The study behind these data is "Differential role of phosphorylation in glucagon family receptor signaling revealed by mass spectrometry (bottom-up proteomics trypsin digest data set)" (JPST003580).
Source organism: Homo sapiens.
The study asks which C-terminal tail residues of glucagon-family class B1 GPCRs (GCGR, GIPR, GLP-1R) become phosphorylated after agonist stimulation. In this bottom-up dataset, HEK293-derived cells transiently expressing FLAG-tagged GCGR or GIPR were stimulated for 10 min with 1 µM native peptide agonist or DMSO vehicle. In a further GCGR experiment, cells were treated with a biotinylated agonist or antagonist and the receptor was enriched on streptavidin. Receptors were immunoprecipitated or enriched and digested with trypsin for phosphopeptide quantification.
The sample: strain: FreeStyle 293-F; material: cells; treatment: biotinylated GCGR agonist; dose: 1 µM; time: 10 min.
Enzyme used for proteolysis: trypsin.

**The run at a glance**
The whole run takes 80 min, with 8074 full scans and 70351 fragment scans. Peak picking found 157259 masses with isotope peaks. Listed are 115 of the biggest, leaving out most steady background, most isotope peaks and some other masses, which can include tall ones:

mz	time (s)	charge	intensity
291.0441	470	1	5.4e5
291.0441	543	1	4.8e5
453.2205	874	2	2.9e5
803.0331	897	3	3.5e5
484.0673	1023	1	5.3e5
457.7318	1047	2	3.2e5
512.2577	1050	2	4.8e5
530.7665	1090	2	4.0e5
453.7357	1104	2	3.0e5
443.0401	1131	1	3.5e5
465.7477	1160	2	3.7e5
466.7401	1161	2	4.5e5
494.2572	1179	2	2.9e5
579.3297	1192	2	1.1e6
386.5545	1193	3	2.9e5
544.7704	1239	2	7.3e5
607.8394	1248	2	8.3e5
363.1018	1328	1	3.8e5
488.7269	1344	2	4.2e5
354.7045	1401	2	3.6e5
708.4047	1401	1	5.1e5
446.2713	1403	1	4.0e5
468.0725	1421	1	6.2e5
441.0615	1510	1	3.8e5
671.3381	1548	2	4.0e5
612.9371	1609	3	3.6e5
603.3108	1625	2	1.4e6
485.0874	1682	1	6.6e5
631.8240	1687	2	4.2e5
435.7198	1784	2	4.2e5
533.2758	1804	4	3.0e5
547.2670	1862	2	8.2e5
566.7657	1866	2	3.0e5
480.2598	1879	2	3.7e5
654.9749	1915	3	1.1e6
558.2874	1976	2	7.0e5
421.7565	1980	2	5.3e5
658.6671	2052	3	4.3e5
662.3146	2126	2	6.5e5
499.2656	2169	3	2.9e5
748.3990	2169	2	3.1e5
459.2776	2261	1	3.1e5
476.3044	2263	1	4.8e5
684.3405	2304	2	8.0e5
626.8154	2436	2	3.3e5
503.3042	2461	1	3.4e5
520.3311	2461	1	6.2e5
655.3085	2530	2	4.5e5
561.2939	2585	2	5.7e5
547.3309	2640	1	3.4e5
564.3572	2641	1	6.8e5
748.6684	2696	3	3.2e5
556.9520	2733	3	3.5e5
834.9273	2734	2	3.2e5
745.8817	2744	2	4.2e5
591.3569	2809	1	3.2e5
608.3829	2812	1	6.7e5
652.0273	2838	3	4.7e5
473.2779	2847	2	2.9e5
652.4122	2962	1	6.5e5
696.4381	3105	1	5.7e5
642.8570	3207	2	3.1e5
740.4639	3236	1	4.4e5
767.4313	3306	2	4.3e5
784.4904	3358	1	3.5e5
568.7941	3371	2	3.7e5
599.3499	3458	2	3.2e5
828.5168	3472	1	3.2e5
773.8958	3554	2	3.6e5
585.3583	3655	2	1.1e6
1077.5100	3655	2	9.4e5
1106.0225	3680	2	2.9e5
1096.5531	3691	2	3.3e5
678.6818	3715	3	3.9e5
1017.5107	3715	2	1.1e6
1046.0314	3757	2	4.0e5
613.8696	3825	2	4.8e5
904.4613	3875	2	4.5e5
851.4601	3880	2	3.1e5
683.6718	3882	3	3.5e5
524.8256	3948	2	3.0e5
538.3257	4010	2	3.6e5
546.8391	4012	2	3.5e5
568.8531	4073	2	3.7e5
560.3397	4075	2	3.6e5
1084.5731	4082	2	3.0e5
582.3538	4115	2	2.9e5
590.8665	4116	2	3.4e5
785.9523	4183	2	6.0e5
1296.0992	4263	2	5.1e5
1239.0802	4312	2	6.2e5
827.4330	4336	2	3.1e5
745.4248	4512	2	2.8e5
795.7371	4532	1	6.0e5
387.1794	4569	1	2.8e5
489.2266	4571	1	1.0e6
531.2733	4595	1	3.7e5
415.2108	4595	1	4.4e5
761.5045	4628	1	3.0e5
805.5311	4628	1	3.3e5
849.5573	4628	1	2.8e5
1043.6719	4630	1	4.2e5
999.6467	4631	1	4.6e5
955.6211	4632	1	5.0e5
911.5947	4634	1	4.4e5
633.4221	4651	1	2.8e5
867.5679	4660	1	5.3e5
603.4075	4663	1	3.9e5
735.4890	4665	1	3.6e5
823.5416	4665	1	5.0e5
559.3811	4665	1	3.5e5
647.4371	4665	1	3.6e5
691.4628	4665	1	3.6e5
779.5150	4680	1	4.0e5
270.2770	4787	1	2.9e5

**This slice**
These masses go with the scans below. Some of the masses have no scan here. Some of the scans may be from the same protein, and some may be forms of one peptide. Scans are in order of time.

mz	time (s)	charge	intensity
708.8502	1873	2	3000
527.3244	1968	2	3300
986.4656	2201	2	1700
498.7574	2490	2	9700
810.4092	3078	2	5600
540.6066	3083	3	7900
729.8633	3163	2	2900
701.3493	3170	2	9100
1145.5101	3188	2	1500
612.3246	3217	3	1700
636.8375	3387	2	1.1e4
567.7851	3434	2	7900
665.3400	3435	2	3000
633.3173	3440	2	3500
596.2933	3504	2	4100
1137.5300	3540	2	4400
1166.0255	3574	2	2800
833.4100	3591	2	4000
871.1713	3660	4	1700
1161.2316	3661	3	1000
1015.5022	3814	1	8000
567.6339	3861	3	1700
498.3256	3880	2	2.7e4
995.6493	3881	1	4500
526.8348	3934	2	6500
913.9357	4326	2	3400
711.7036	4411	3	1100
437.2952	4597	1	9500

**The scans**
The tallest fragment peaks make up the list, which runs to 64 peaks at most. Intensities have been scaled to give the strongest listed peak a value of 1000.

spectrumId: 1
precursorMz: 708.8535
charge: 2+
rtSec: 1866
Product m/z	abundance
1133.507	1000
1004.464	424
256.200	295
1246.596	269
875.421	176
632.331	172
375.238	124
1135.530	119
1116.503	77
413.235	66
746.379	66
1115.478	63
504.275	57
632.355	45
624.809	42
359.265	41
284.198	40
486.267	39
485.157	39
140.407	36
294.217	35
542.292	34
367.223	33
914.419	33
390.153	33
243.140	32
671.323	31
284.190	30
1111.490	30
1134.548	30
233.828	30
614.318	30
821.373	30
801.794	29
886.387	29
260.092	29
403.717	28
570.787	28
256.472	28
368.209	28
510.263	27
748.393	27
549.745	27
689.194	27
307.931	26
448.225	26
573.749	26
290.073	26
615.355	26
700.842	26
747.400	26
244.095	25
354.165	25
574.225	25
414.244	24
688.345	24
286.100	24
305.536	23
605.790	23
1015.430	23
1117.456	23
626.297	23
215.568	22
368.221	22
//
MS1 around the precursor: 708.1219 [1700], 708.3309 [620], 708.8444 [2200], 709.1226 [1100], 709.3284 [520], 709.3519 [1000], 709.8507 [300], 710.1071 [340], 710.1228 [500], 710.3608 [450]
Rank 1: [+57.0215]-LLEEENQESLR (fairly confident)
Protein: Nestin (NES, P48681)
Ion assignments: 256.20 a2; 284.20 b2; 375.24 y3; 413.24 b3; 486.27 y4-H2O; 504.28 y4; 542.29 b4; 614.32 y5-H2O; 632.33 y5; 671.32 b5; 746.38 y6; 875.42 y7; 1004.46 y8; 1111.49 b9-H2O; 1115.48 y9-H2O; 1116.50 y9-NH3; 1133.51 y9; 1246.60 y10

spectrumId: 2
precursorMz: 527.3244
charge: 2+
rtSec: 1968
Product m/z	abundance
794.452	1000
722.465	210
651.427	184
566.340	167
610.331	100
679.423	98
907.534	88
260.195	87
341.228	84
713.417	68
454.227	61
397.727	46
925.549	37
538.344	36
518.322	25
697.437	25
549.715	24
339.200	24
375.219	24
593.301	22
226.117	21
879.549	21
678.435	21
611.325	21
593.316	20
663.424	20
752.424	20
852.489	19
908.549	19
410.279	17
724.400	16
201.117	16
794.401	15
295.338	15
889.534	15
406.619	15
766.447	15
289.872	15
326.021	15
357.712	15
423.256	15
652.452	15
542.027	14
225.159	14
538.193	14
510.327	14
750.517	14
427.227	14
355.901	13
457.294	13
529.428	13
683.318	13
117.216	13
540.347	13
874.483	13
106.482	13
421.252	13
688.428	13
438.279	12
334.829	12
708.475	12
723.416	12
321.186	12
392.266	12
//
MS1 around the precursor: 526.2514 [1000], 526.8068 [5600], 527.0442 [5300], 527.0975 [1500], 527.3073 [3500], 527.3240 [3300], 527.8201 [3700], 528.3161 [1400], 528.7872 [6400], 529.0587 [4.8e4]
Rank 1: AIRPQIDLK (confident)
Protein: DNA-dependent protein kinase catalytic subunit (PRKDC, P78527)
Ion assignments: 226.12 int. PQ; 260.20 y2; 339.20 int. PQI; 341.23 b3; 375.22 y3; 397.73 b7^2; 421.25 b4-NH3; 438.28 b4; 454.23 int. PQID; 518.32 precursor-H2O^2; 538.34 a5; 566.34 b5; 651.43 a6; 679.42 b6; 713.42 y6; 794.45 b7; 852.49 y7-NH3; 889.53 b8-H2O; 907.53 b8

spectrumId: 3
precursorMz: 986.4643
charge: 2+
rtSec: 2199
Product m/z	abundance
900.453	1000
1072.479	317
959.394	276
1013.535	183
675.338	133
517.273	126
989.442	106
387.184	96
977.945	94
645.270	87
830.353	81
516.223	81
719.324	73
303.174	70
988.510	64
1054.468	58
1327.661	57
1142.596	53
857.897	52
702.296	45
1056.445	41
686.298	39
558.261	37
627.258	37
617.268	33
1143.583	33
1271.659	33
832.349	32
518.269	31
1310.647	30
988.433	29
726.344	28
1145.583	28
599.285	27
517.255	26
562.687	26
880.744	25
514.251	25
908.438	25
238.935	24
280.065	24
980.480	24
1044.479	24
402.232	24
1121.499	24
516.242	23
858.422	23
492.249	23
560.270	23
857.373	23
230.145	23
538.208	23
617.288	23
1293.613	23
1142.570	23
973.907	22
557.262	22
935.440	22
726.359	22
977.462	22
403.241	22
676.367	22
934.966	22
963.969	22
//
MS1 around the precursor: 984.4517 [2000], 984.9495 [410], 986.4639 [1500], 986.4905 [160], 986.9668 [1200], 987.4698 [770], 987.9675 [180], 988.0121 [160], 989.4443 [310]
Rank 1: [+57.0215]-SLEEEGQELPQSADVQR (leaning)
Protein: Nestin (NES, P48681), if the peptide is right
Ion assignments: 303.17 y2; 387.18 b3; 516.22 b4; 517.27 y4; 627.26 b5-H2O; 645.27 b5; 675.34 y6; 702.30 b6; 830.35 b7; 857.90 y15^2; 900.45 y8; 959.39 b8; 977.46 precursor-H2O^2; 977.95 precursor-NH3^2; 1013.54 y9; 1044.48 a9; 1054.47 b9-H2O; 1072.48 b9; 1142.57 y10; 1310.65 y12-NH3; 1327.66 y12

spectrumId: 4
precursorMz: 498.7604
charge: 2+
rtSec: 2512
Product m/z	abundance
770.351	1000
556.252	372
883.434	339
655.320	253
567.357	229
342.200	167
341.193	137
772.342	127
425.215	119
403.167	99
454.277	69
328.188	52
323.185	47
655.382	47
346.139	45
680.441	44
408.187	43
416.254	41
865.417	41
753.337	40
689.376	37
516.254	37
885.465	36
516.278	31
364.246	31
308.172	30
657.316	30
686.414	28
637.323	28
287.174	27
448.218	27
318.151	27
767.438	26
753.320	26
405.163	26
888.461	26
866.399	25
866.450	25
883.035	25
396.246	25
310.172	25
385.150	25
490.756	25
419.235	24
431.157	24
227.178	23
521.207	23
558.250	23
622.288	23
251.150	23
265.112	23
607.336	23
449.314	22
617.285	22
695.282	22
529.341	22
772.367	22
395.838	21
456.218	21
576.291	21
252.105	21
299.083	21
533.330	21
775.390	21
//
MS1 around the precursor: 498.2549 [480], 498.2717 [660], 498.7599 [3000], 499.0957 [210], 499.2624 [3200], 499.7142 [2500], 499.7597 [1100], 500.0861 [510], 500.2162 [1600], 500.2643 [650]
Rank 1: ILDVMYSR (confident)
Protein: DNA-dependent protein kinase catalytic subunit (PRKDC, P78527)
Ion assignments: 227.18 b2; 328.19 int. LDV; 342.20 b3; 408.19 y3-NH3; 425.22 y3; 556.25 y4; 637.32 y5-H2O; 655.32 y5; 753.32 y6-NH3; 770.35 y6; 865.42 y7-H2O; 866.40 y7-NH3; 883.43 y7

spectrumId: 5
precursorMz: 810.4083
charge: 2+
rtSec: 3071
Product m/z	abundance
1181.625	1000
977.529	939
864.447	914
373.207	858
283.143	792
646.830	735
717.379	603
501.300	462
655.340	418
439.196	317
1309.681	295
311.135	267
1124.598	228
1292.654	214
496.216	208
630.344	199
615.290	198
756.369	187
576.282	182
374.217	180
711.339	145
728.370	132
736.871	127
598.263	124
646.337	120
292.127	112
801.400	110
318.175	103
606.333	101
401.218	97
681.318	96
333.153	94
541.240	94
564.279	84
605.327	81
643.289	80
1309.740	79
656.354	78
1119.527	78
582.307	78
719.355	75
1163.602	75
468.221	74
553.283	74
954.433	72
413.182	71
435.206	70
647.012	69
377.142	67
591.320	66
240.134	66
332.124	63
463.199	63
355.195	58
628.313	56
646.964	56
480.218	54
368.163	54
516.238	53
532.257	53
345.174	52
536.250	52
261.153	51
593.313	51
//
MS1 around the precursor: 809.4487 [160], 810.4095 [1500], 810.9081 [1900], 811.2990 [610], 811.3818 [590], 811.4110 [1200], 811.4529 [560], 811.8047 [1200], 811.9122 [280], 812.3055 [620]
Rank 1: FYQGFLFSEKPEK (confident)
Protein: DNA-dependent protein kinase catalytic subunit (PRKDC, P78527)
Ion assignments: 283.14 a2; 292.13 int. YQ; 311.14 b2; 333.15 int. QGF; 345.17 int. SEK; 355.20 y3-H2O; 373.21 y3; 439.20 b3; 468.22 a4; 496.22 b4; 501.30 y4; 582.31 y10-H2O^2; 591.32 y10^2; 615.29 a5; 630.34 y5; 643.29 b5; 646.34 y11-H2O^2; 646.83 y11-NH3^2; 655.34 y11^2; 717.38 y6; 728.37 y12-NH3^2; 736.87 y12^2; 756.37 b6; 801.40 precursor-H2O^2; 864.45 y7; 977.53 y8; 1119.53 b9; 1124.60 y9; 1163.60 y10-H2O; 1181.63 y10; 1292.65 y11-NH3; 1309.68 y11

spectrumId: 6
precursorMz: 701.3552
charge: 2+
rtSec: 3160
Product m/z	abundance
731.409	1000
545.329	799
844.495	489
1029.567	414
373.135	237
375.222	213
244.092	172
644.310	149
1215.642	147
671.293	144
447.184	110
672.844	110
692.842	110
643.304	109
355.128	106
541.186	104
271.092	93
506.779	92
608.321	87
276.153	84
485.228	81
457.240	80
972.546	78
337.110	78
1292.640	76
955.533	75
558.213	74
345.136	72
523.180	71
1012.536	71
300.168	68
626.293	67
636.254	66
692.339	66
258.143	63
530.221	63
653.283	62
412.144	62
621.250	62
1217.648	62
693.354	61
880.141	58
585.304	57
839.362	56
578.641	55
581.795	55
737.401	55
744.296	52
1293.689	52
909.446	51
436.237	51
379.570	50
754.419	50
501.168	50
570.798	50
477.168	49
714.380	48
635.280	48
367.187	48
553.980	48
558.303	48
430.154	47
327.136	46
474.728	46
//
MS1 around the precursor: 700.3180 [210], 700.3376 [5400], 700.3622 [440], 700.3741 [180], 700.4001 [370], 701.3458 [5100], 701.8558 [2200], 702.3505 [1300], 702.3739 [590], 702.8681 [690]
Rank 1: GEGEGQIWGLVEK (confident)
Protein: Nestin (NES, P48681)
Ion assignments: 244.09 b3; 258.14 y2-H2O; 276.15 y2; 300.17 int. IW; 355.13 b4-H2O; 373.14 b4; 375.22 y3; 412.14 b5-H2O; 430.15 b5; 506.78 y9-NH3^2; 530.22 a6; 541.19 b6-NH3; 545.33 y5; 558.21 b6; 570.80 y10-H2O^2; 608.32 y11^2; 643.30 a7; 653.28 b7-H2O; 671.29 b7; 672.84 y12^2; 692.34 precursor-H2O^2; 692.84 precursor-NH3^2; 714.38 y6-NH3; 731.41 y6; 839.36 b8-H2O; 844.50 y7; 955.53 y8-NH3; 972.55 y8; 1012.54 y9-NH3; 1029.57 y9; 1215.64 y11

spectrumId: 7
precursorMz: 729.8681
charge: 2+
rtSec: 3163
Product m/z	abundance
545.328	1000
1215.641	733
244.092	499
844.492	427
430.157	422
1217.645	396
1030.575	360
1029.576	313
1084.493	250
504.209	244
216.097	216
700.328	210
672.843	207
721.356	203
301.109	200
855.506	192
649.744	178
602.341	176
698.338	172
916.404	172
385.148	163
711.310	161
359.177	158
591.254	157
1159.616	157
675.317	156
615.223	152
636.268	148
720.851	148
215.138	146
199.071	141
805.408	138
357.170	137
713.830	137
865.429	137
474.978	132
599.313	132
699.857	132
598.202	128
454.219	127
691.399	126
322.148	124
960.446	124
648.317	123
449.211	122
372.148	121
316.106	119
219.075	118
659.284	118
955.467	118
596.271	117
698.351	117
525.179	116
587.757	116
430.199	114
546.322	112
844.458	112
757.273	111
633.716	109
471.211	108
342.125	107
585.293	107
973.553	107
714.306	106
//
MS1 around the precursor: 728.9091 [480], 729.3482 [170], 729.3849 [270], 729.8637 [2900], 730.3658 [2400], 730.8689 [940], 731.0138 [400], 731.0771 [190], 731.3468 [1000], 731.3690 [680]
Against scan 6, this peptide measures about 57.03 Da heavier. Recurring here: scan 6's y5, y7, y9, y11 and y12^2. Shifted by that mass: scan 6's b3 to 301.11, b4 to 430.16.
Rank 1: [+57.0215]-GEGEGQIWGLVEK (fairly confident)
Protein: Nestin (NES, P48681)
Ion assignments: 216.10 a2; 244.09 b2; 301.11 b3; 372.15 int. GEGQ; 430.16 b4; 545.33 y5; 598.20 b6-NH3; 599.31 y11-H2O^2; 672.84 y12^2; 720.85 precursor-H2O^2; 721.36 precursor-NH3^2; 844.49 y7; 1029.58 y9; 1030.58 y9 13C; 1084.49 b10; 1215.64 y11

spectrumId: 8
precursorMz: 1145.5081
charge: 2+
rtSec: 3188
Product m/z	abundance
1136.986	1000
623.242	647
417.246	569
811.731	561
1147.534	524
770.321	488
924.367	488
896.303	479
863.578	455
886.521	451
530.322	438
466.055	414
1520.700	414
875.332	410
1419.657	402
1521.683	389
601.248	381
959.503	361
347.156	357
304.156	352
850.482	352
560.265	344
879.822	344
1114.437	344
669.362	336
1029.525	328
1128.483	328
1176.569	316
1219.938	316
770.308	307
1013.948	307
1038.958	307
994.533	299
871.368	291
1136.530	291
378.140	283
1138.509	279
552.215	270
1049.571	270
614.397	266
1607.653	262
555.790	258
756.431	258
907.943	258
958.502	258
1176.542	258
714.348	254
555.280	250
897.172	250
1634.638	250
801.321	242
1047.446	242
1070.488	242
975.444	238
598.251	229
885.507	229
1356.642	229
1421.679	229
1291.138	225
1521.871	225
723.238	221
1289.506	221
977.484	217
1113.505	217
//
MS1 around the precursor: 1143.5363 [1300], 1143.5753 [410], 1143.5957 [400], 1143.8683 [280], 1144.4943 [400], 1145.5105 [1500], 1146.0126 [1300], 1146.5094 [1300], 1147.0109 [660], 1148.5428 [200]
Rank 1: LC[+57.0215]YDAFTENM[+15.9949]AGENQLLER (confident)
Protein: DNA-dependent protein kinase catalytic subunit (PRKDC, P78527)
Ion assignments: 304.16 y2; 417.25 y3; 530.32 y4; 552.22 b4; 623.24 b5; 770.32 b6; 871.37 b7; 958.50 y8; 1029.53 y9; 1113.51 precursor-CH4SO^2; 1114.44 b9; 1136.99 precursor-NH3^2; 1176.57 y10; 1419.66 y12; 1520.70 y13

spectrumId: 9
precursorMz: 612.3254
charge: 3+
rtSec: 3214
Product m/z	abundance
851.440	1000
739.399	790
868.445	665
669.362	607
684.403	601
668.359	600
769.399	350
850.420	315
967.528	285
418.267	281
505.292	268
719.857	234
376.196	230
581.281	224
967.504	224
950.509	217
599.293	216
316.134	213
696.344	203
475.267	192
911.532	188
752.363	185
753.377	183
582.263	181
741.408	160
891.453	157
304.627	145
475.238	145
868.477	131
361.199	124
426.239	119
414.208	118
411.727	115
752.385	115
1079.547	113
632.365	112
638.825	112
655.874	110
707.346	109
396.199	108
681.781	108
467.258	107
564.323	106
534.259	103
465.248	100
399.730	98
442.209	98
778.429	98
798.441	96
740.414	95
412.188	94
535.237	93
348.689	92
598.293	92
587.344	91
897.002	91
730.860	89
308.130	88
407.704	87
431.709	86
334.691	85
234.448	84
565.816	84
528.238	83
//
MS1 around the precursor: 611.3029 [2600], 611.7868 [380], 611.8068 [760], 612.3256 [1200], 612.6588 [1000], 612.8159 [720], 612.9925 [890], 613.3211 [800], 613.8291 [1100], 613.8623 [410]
Rank 1: QLYH[+57.0215]LGVVEAYSGLTK (doubtful) or [+57.0215]-QLYHLGVVEAYSGLTK (doubtful)
Localization is not certain.
Protein: ATP-dependent RNA helicase A (DHX9, Q08211), if the peptide is right
Ion assignments, taking the likeliest candidate: 334.69 y6^2; 361.20 y7-H2O^2; 376.20 b6-H2O^2; 418.27 y4; 475.27 b8-H2O^2; 505.29 y5; 581.28 b4-H2O; 582.26 b4-NH3; 599.29 b4; 668.36 y6; 739.40 y7; 741.41 a6; 752.36 b6-NH3; 769.40 b6; 850.42 y8-H2O; 851.44 b7-NH3; 868.45 y8; 868.48 b7; 950.51 b8-NH3; 967.50 y9; 967.53 b8; 1079.55 b9-NH3

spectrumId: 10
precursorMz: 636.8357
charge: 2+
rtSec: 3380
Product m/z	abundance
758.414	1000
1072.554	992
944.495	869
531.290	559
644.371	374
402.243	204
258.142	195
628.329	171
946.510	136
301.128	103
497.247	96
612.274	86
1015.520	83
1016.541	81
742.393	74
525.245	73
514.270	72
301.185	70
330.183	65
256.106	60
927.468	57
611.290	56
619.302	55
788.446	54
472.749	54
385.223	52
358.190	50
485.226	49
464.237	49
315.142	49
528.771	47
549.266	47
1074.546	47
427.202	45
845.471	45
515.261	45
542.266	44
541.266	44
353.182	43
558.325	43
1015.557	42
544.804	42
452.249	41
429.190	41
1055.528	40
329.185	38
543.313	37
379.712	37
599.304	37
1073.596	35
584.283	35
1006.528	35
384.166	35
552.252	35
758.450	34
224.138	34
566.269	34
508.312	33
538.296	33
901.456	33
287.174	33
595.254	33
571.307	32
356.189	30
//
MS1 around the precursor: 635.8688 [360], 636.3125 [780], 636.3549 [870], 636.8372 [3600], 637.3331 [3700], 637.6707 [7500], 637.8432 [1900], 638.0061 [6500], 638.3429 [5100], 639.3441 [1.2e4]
Rank 1: SLGAWNLENLR (confident)
Protein: Nestin (NES, P48681)
Ion assignments: 258.14 b3; 301.13 int. WN; 301.19 a4; 315.14 int. GAW; 329.19 b4; 379.71 y6^2; 385.22 y3-NH3; 402.24 y3; 429.19 int. GAWN; 464.24 y7-NH3^2; 472.75 y7^2; 497.25 b5-H2O; 514.27 y4-NH3; 515.26 b5; 531.29 y4; 611.29 b6-H2O; 612.27 b6-NH3; 628.33 precursor-NH3^2; 644.37 y5; 742.39 b7; 758.41 y6; 927.47 y7-NH3; 944.50 y7; 1015.52 y8; 1055.53 y9-NH3; 1072.55 y9

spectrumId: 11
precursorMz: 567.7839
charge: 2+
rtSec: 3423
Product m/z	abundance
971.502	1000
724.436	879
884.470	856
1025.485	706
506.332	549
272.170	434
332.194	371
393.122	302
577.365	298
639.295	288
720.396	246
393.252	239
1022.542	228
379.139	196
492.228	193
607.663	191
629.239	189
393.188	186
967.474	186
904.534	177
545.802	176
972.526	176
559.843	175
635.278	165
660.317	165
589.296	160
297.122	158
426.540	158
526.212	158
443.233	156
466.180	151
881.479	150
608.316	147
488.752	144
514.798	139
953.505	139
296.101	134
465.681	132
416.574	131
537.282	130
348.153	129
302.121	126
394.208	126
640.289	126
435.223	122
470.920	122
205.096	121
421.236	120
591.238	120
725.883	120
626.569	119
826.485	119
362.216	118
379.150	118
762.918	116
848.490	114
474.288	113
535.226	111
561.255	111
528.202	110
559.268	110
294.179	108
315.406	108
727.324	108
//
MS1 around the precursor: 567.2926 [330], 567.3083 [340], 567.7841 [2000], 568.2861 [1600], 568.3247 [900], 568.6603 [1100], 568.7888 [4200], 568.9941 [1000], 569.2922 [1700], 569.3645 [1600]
Rank 1: YSC[+57.0215]FALFVK (confident)
Protein: DNA-dependent protein kinase catalytic subunit (PRKDC, P78527)
Ion assignments: 332.19 int. FAL; 393.12 b3-H2O; 393.25 y3; 492.23 int. C[+57.0215]FAL; 506.33 y4; 559.27 precursor-NH3^2; 577.37 y5; 629.24 b5; 724.44 y6; 884.47 y7; 953.51 y8-H2O; 971.50 y8

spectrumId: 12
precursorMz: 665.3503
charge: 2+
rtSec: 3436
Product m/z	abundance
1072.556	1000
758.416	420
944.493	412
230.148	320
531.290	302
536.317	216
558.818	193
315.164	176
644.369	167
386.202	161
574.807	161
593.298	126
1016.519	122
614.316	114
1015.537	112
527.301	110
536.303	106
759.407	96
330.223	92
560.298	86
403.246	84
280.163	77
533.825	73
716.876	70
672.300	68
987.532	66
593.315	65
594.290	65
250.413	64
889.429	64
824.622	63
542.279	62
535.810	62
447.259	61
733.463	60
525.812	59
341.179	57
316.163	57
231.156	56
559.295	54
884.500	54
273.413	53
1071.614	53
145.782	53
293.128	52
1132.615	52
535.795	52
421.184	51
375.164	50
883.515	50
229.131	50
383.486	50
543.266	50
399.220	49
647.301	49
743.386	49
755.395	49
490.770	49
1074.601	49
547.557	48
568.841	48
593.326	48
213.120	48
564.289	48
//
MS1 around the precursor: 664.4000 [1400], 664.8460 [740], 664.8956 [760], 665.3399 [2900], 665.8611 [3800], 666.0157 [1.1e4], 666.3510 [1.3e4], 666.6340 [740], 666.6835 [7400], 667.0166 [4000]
Against scan 10, the neutral mass is about 57.03 Da heavier. Recurring here: that scan's y4, y5, y6, y7, y8 and y9. Shifted by that mass: scan 10's b3 to 315.16.
Rank 1: [+57.0215]-SLGAWNLENLR (fairly confident)
Protein: Nestin (NES, P48681)
Ion assignments: 230.15 a2; 315.16 b3; 386.20 b4; 531.29 y4; 593.33 y10^2; 644.37 y5; 758.42 y6; 944.49 y7; 1015.54 y8; 1072.56 y9

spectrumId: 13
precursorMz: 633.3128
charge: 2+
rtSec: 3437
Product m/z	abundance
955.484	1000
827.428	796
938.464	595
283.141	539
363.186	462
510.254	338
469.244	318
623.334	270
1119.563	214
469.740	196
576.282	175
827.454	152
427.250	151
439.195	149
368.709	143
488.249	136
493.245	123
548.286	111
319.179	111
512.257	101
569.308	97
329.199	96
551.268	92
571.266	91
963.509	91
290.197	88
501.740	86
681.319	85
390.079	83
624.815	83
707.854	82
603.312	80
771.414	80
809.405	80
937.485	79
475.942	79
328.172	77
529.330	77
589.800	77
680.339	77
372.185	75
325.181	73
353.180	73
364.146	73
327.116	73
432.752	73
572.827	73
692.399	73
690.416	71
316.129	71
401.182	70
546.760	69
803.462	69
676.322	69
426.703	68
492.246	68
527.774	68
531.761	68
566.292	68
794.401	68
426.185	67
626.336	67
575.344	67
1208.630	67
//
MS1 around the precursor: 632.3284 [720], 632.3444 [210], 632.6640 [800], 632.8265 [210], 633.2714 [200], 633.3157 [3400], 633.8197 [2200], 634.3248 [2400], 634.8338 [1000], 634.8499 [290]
Relative to scan 5, the neutral mass is about 354.19 Da lighter. Shared peaks include scan 5's b3. Shifted by that mass: that scan's y6 to 363.19 (y3 here), y7 to 510.25 (y4 here), y8 to 623.33 (y5 here), y10 to 827.43 (y7 here), y11 to 955.48 (y8 here).
Rank 1: FYQGFLFSEK (confident)
Protein: DNA-dependent protein kinase catalytic subunit (PRKDC, P78527)
Ion assignments: 283.14 a2; 363.19 y3; 364.15 int. FSE; 439.20 b3; 469.24 y8-H2O^2; 492.25 y4-H2O; 510.25 y4; 551.27 y9-NH3^2; 623.33 y5; 827.43 y7; 938.46 y8-NH3; 955.48 y8

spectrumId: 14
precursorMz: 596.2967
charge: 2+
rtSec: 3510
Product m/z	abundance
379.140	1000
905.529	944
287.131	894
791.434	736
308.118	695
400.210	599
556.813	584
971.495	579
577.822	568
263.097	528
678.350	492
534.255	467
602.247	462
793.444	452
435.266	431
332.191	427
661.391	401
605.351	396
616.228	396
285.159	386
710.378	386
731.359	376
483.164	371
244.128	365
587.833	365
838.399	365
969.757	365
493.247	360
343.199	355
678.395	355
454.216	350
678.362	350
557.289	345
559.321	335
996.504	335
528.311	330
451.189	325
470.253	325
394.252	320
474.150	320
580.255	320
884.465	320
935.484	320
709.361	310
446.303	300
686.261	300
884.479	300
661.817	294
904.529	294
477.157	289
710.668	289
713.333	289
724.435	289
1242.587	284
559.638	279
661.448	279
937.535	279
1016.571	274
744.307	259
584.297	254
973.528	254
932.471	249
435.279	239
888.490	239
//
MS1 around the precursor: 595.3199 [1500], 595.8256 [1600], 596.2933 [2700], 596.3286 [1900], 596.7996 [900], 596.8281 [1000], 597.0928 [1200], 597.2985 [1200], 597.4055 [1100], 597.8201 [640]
Rank 1: [+57.0215]-YSC[+57.0215]FALFVK (doubtful)
Protein: DNA-dependent protein kinase catalytic subunit (PRKDC, P78527), if the peptide is right
Ion assignments: 308.12 b2; 686.26 b5; 724.44 y6; 884.47 y7; 971.50 y8

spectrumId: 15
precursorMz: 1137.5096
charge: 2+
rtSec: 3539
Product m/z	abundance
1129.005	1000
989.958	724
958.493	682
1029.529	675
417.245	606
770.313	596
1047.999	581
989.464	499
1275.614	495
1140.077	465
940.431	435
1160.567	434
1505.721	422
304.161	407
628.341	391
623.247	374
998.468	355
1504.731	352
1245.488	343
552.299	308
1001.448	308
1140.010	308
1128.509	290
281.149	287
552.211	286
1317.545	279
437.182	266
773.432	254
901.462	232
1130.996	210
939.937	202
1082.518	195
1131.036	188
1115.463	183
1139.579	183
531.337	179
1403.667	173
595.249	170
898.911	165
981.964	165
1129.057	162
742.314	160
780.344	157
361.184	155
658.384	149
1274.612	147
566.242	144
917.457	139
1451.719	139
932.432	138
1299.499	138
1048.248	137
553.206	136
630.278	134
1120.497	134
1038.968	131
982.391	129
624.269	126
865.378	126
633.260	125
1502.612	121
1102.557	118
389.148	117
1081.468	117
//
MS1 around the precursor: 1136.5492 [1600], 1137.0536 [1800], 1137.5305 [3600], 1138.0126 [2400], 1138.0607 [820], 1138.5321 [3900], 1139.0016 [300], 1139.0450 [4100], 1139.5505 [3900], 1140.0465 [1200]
Relative to scan 8, this peptide measures about 16.00 Da lighter. Recurring here: scan 8's b4, b5, b6, y2, y3, y8 and y9. Shifted by that mass: that scan's y10 to 1160.57, y12 to 1403.67.
Rank 1: LC[+57.0215]YDAFTENMAGENQLLER (confident)
Protein: DNA-dependent protein kinase catalytic subunit (PRKDC, P78527)
Ion assignments: 304.16 y2; 389.15 int. MAGE; 417.25 y3; 437.18 b3; 552.21 b4; 595.25 a5; 623.25 b5; 658.38 y5; 770.31 b6; 901.46 y7; 958.49 y8; 982.39 b8-H2O; 1029.53 y9; 1128.51 precursor-H2O^2; 1129.01 precursor-NH3^2; 1160.57 y10; 1245.49 b10; 1274.61 y11; 1299.50 b11-NH3; 1403.67 y12

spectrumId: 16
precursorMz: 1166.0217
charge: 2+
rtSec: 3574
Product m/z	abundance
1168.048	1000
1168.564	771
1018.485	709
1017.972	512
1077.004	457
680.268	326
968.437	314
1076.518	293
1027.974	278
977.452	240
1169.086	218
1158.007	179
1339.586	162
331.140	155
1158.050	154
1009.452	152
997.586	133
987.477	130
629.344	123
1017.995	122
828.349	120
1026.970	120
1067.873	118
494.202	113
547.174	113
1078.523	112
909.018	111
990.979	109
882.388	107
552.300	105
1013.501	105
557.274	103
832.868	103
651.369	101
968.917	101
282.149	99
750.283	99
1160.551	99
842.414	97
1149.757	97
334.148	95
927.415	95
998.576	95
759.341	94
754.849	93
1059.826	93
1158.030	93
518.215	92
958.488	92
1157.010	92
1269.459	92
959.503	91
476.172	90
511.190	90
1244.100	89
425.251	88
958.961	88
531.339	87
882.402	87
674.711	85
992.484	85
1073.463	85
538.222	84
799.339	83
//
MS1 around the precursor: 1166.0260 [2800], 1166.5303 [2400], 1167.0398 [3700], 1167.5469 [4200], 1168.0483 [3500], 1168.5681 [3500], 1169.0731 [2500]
Rank 1: [+57.0215]-LC[+57.0215]YDAFTENMAGENQLLER (tentative)
Protein: DNA-dependent protein kinase catalytic subunit (PRKDC, P78527), if the peptide is right
Ion assignments: 331.14 b2; 494.20 b3; 680.27 b5; 958.49 y8; 1157.01 precursor-H2O^2

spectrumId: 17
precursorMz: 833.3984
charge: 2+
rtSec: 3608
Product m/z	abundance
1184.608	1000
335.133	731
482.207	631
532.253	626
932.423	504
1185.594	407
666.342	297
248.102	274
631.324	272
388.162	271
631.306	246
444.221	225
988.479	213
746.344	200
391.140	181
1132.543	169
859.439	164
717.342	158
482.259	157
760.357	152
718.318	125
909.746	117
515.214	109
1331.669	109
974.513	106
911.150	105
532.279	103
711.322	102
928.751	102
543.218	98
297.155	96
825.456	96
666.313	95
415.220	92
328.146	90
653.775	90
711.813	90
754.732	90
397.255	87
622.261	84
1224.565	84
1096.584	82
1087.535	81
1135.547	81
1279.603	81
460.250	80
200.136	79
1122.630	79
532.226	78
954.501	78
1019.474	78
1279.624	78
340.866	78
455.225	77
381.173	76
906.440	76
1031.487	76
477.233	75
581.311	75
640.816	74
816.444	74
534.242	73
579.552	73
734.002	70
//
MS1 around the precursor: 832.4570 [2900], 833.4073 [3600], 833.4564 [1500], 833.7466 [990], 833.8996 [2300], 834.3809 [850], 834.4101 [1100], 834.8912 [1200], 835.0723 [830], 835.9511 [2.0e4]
Rank 1: [+57.0215]-YNFPVEVEVPMER (leaning)
Protein: DNA-dependent protein kinase catalytic subunit (PRKDC, P78527), if the peptide is right
Ion assignments: 335.13 b2; 482.21 b3; 532.25 y4; 631.32 y5; 666.34 y11^2; 760.36 y6; 859.44 y7; 906.44 b7; 988.48 y8; 1087.54 y9; 1184.61 y10; 1331.67 y11

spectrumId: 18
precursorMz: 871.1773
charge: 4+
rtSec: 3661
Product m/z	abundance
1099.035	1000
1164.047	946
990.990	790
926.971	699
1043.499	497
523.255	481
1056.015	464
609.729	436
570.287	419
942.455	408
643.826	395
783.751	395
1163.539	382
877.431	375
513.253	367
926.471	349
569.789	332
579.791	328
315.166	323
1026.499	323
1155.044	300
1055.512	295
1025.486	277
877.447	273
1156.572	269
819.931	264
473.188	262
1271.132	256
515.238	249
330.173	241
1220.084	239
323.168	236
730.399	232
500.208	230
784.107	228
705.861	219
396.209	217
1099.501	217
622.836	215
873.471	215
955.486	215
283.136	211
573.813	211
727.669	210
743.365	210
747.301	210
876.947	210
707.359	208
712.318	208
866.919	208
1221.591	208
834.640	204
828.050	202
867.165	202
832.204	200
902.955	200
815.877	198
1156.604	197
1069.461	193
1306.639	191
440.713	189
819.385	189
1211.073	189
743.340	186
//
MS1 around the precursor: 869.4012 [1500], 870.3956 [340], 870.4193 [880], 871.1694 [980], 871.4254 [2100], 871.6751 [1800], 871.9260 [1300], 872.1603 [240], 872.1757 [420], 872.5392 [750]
Rank 1: KEEQEVQATLESEEVDLNAGLHGNWTLENAK (fairly confident)
Protein: ATP-dependent RNA helicase A (DHX9, Q08211)
Ion assignments: 315.17 y3-NH3; 473.19 int. EEVD; 513.25 b9-H2O^2; 515.24 b4; 569.79 b10-H2O^2; 570.29 b10-NH3^2; 705.86 y13^2; 743.37 b6; 815.88 b14^2; 866.92 precursor-NH3^4; 867.17 precursor-NH3^4 13C; 876.95 y16^2; 877.45 y16^2 13C; 926.47 y17^2; 926.97 y17^2 13C; 942.46 b8; 990.99 y18^2; 1025.49 b9-H2O; 1043.50 b9; 1055.51 y19^2; 1056.02 y19^2 13C; 1099.04 y20^2; 1155.04 y21-NH3^2; 1156.57 b10; 1163.54 y21^2; 1164.05 y21^2 13C; 1211.07 y22-H2O^2; 1220.08 y22^2

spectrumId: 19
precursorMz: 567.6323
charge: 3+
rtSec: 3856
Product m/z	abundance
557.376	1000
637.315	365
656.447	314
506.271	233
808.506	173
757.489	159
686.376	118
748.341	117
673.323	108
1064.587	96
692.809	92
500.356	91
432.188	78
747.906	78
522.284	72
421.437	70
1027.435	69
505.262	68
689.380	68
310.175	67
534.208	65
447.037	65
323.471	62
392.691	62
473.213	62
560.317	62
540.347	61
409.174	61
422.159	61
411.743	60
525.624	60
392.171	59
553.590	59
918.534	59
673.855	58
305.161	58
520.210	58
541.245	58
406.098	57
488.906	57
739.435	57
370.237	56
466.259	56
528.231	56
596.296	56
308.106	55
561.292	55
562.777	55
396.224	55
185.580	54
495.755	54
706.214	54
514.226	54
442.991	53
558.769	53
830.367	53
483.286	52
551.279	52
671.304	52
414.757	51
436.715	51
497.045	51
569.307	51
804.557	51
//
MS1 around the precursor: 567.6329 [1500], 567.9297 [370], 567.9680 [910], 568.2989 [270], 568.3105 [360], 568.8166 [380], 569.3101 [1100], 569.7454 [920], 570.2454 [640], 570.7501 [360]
Rank 1: PHASIMFC[+57.0215]TVGVLLR (confident)
Protein: ATP-dependent RNA helicase A (DHX9, Q08211)
Ion assignments: 308.11 int. FC[+57.0215]; 392.69 b7^2; 500.36 y4; 506.27 b5; 514.23 b9-H2O^2; 540.35 y5-NH3; 557.38 y5; 637.32 b6; 656.45 y6; 689.38 y12-H2O^2; 757.49 y7; 1027.44 b9-H2O; 1064.59 y9

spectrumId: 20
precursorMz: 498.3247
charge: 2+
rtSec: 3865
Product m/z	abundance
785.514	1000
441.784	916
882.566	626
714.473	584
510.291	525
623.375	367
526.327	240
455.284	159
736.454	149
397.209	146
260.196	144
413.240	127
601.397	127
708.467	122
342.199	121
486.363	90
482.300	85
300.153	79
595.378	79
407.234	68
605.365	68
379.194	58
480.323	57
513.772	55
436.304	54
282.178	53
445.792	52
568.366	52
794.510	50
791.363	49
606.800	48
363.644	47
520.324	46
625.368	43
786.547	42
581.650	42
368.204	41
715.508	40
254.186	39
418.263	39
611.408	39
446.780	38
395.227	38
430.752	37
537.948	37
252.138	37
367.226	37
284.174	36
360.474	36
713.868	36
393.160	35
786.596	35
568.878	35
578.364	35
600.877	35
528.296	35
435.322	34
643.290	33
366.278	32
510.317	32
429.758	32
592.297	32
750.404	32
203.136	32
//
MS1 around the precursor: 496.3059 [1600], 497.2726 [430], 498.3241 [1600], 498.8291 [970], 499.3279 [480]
Rank 1: IPALDLLIK (confident)
Protein: DNA-dependent protein kinase catalytic subunit (PRKDC, P78527)
Ion assignments: 254.19 a3; 260.20 y2; 282.18 b3; 300.15 int. ALD; 342.20 int. LDL; 397.21 int. PALD; 413.24 int. ALDL; 441.78 y8^2; 455.28 int. LDLL; 486.36 y4; 510.29 b5; 595.38 a6; 601.40 y5; 605.37 b6-H2O; 623.38 b6; 708.47 a7; 714.47 y6; 736.45 b7; 785.51 y7; 882.57 y8

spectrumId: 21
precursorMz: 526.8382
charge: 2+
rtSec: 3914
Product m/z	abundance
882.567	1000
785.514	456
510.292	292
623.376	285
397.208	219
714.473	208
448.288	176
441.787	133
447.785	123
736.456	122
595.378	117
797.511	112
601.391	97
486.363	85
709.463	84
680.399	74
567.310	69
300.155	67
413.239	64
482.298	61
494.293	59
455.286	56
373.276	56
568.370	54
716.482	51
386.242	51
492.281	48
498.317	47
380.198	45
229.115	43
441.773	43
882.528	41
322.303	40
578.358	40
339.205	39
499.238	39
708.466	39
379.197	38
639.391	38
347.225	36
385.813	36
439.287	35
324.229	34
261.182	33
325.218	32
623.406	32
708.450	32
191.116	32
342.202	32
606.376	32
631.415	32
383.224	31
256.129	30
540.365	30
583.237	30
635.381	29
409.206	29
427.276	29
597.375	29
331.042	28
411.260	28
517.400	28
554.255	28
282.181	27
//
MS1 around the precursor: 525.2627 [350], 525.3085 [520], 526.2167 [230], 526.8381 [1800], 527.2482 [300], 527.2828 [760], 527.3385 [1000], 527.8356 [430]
Relative to scan 20, the neutral mass is about 57.03 Da heavier. Recurring here: scan 20's y4, y5, y6, y7, y8 and y8^2. Moved by the same mass: scan 20's b3 to 339.21, b5 to 567.31, b6 to 680.40.
Rank 1: [+57.0215]-IPALDLLIK (fairly confident)
Protein: DNA-dependent protein kinase catalytic subunit (PRKDC, P78527)
Ion assignments: 282.18 int. PAL; 300.16 int. ALD; 339.21 b3; 342.20 int. LDL; 373.28 y3; 397.21 int. PALD; 413.24 int. ALDL; 441.79 y8^2; 455.29 int. LDLL; 486.36 y4; 510.29 int. PALDL; 567.31 b5; 601.39 y5; 623.38 int. PALDLL; 680.40 b6; 714.47 y6; 785.51 y7; 882.57 y8

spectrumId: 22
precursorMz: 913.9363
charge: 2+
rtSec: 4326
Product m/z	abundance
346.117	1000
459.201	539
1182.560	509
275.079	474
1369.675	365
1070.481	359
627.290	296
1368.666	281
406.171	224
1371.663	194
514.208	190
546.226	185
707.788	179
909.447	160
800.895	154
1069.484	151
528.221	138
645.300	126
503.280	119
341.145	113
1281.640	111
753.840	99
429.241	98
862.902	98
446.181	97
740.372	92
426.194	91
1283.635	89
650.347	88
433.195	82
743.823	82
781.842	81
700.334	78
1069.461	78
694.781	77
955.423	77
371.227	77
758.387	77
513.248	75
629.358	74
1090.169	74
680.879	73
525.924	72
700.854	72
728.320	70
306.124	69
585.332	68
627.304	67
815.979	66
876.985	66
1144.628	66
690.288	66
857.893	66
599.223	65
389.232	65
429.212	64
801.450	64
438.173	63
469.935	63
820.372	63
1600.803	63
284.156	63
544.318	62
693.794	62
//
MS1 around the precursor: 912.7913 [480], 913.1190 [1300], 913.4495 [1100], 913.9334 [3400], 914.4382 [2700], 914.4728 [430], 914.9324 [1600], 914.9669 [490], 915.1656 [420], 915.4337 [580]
Rank 1: NC[+57.0215]AISVIC[+57.0215]C[+57.0215]VFNELK (confident)
Protein: DNA-dependent protein kinase catalytic subunit (PRKDC, P78527)
Ion assignments: 275.08 b2; 346.12 b3; 371.23 y3-H2O; 389.23 y3; 459.20 b4; 503.28 y4; 528.22 b5-H2O; 546.23 b5; 627.29 b6-H2O; 645.30 b6; 650.35 y5; 740.37 b7-H2O; 758.39 b7; 909.45 y7; 1069.48 y8; 1182.56 y9; 1281.64 y10; 1368.67 y11; 1369.68 y11 13C

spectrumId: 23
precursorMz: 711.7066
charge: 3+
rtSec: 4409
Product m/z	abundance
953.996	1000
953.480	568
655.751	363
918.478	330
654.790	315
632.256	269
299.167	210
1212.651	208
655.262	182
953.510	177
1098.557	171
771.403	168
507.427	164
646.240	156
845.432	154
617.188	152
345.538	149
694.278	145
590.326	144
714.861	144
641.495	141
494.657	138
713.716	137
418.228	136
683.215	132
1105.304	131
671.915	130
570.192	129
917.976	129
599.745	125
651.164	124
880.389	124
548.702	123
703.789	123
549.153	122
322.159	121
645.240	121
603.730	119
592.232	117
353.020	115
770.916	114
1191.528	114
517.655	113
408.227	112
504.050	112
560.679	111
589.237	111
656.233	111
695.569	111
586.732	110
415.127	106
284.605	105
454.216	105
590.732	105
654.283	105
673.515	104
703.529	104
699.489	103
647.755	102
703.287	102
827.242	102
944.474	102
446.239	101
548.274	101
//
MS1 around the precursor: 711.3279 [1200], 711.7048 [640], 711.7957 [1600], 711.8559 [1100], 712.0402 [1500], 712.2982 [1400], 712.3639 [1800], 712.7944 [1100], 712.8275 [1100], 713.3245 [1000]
Rank 1: [+57.0215]-AVAFFLESIAMHDIIAAEK (doubtful)
Protein: DNA-dependent protein kinase catalytic subunit (PRKDC, P78527), if the peptide is right
Ion assignments: 299.17 b3; 418.23 y4; 446.24 b4; 770.92 y14^2; 917.98 y16^2; 944.47 y17-H2O^2; 953.48 y17^2; 1098.56 y10

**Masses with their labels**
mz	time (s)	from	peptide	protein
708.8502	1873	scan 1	[+57.0215]-LLEEENQESLR	NES
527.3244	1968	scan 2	AIRPQIDLK	PRKDC
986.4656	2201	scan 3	[+57.0215]-SLEEEGQELPQSADVQR (uncertain)	NES, if the peptide is right
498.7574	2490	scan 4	ILDVMYSR	PRKDC
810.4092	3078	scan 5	FYQGFLFSEKPEK	PRKDC
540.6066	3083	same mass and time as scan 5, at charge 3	FYQGFLFSEKPEK	PRKDC
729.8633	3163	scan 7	[+57.0215]-GEGEGQIWGLVEK	NES
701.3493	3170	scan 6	GEGEGQIWGLVEK	NES
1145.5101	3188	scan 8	LC[+57.0215]YDAFTENM[+15.9949]AGENQLLER	PRKDC
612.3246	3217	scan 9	QLYH[+57.0215]LGVVEAYSGLTK (only a guess)	DHX9, if the peptide is right
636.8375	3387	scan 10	SLGAWNLENLR	NES
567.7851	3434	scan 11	YSC[+57.0215]FALFVK	PRKDC
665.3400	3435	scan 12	[+57.0215]-SLGAWNLENLR	NES
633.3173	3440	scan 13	FYQGFLFSEK	PRKDC
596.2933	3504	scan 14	[+57.0215]-YSC[+57.0215]FALFVK (only a guess)	PRKDC, if the peptide is right
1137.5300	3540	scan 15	LC[+57.0215]YDAFTENMAGENQLLER	PRKDC
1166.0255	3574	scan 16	[+57.0215]-LC[+57.0215]YDAFTENMAGENQLLER (only a guess)	PRKDC, if the peptide is right
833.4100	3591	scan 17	[+57.0215]-YNFPVEVEVPMER (uncertain)	PRKDC, if the peptide is right
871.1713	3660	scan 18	KEEQEVQATLESEEVDLNAGLHGNWTLENAK	DHX9
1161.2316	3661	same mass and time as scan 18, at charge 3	KEEQEVQATLESEEVDLNAGLHGNWTLENAK	DHX9
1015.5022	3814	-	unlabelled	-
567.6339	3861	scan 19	PHASIMFC[+57.0215]TVGVLLR	DHX9
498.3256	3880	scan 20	IPALDLLIK	PRKDC
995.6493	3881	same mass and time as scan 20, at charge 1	IPALDLLIK	PRKDC
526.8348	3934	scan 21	[+57.0215]-IPALDLLIK	PRKDC
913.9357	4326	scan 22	NC[+57.0215]AISVIC[+57.0215]C[+57.0215]VFNELK	PRKDC
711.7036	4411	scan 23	[+57.0215]-AVAFFLESIAMHDIIAAEK (only a guess)	PRKDC, if the peptide is right
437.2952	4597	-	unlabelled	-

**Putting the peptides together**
- Scans 1, 6, 7, 10 and 12: 3 peptides of Nestin (NES, P48681). These scans cover residues 495-507 and 883-904 of its 1621 residues. Scan 3 may belong here too.
- Scans 2, 4, 5, 8, 11, 13, 15, 20, 21 and 22: 8 peptides of DNA-dependent protein kinase catalytic subunit (PRKDC, P78527). These scans cover residues 125-133, 255-263, 701-709, 1876-1883, 1918-1936 and 1946-1973 of its 4128 residues. Scans 14, 16, 17 and 23 may belong here too.
- Scans 18 and 19: 2 peptides of ATP-dependent RNA helicase A (DHX9, Q08211). These scans cover residues 152-182 and 482-496 of its 1270 residues. Scan 9 may belong here too.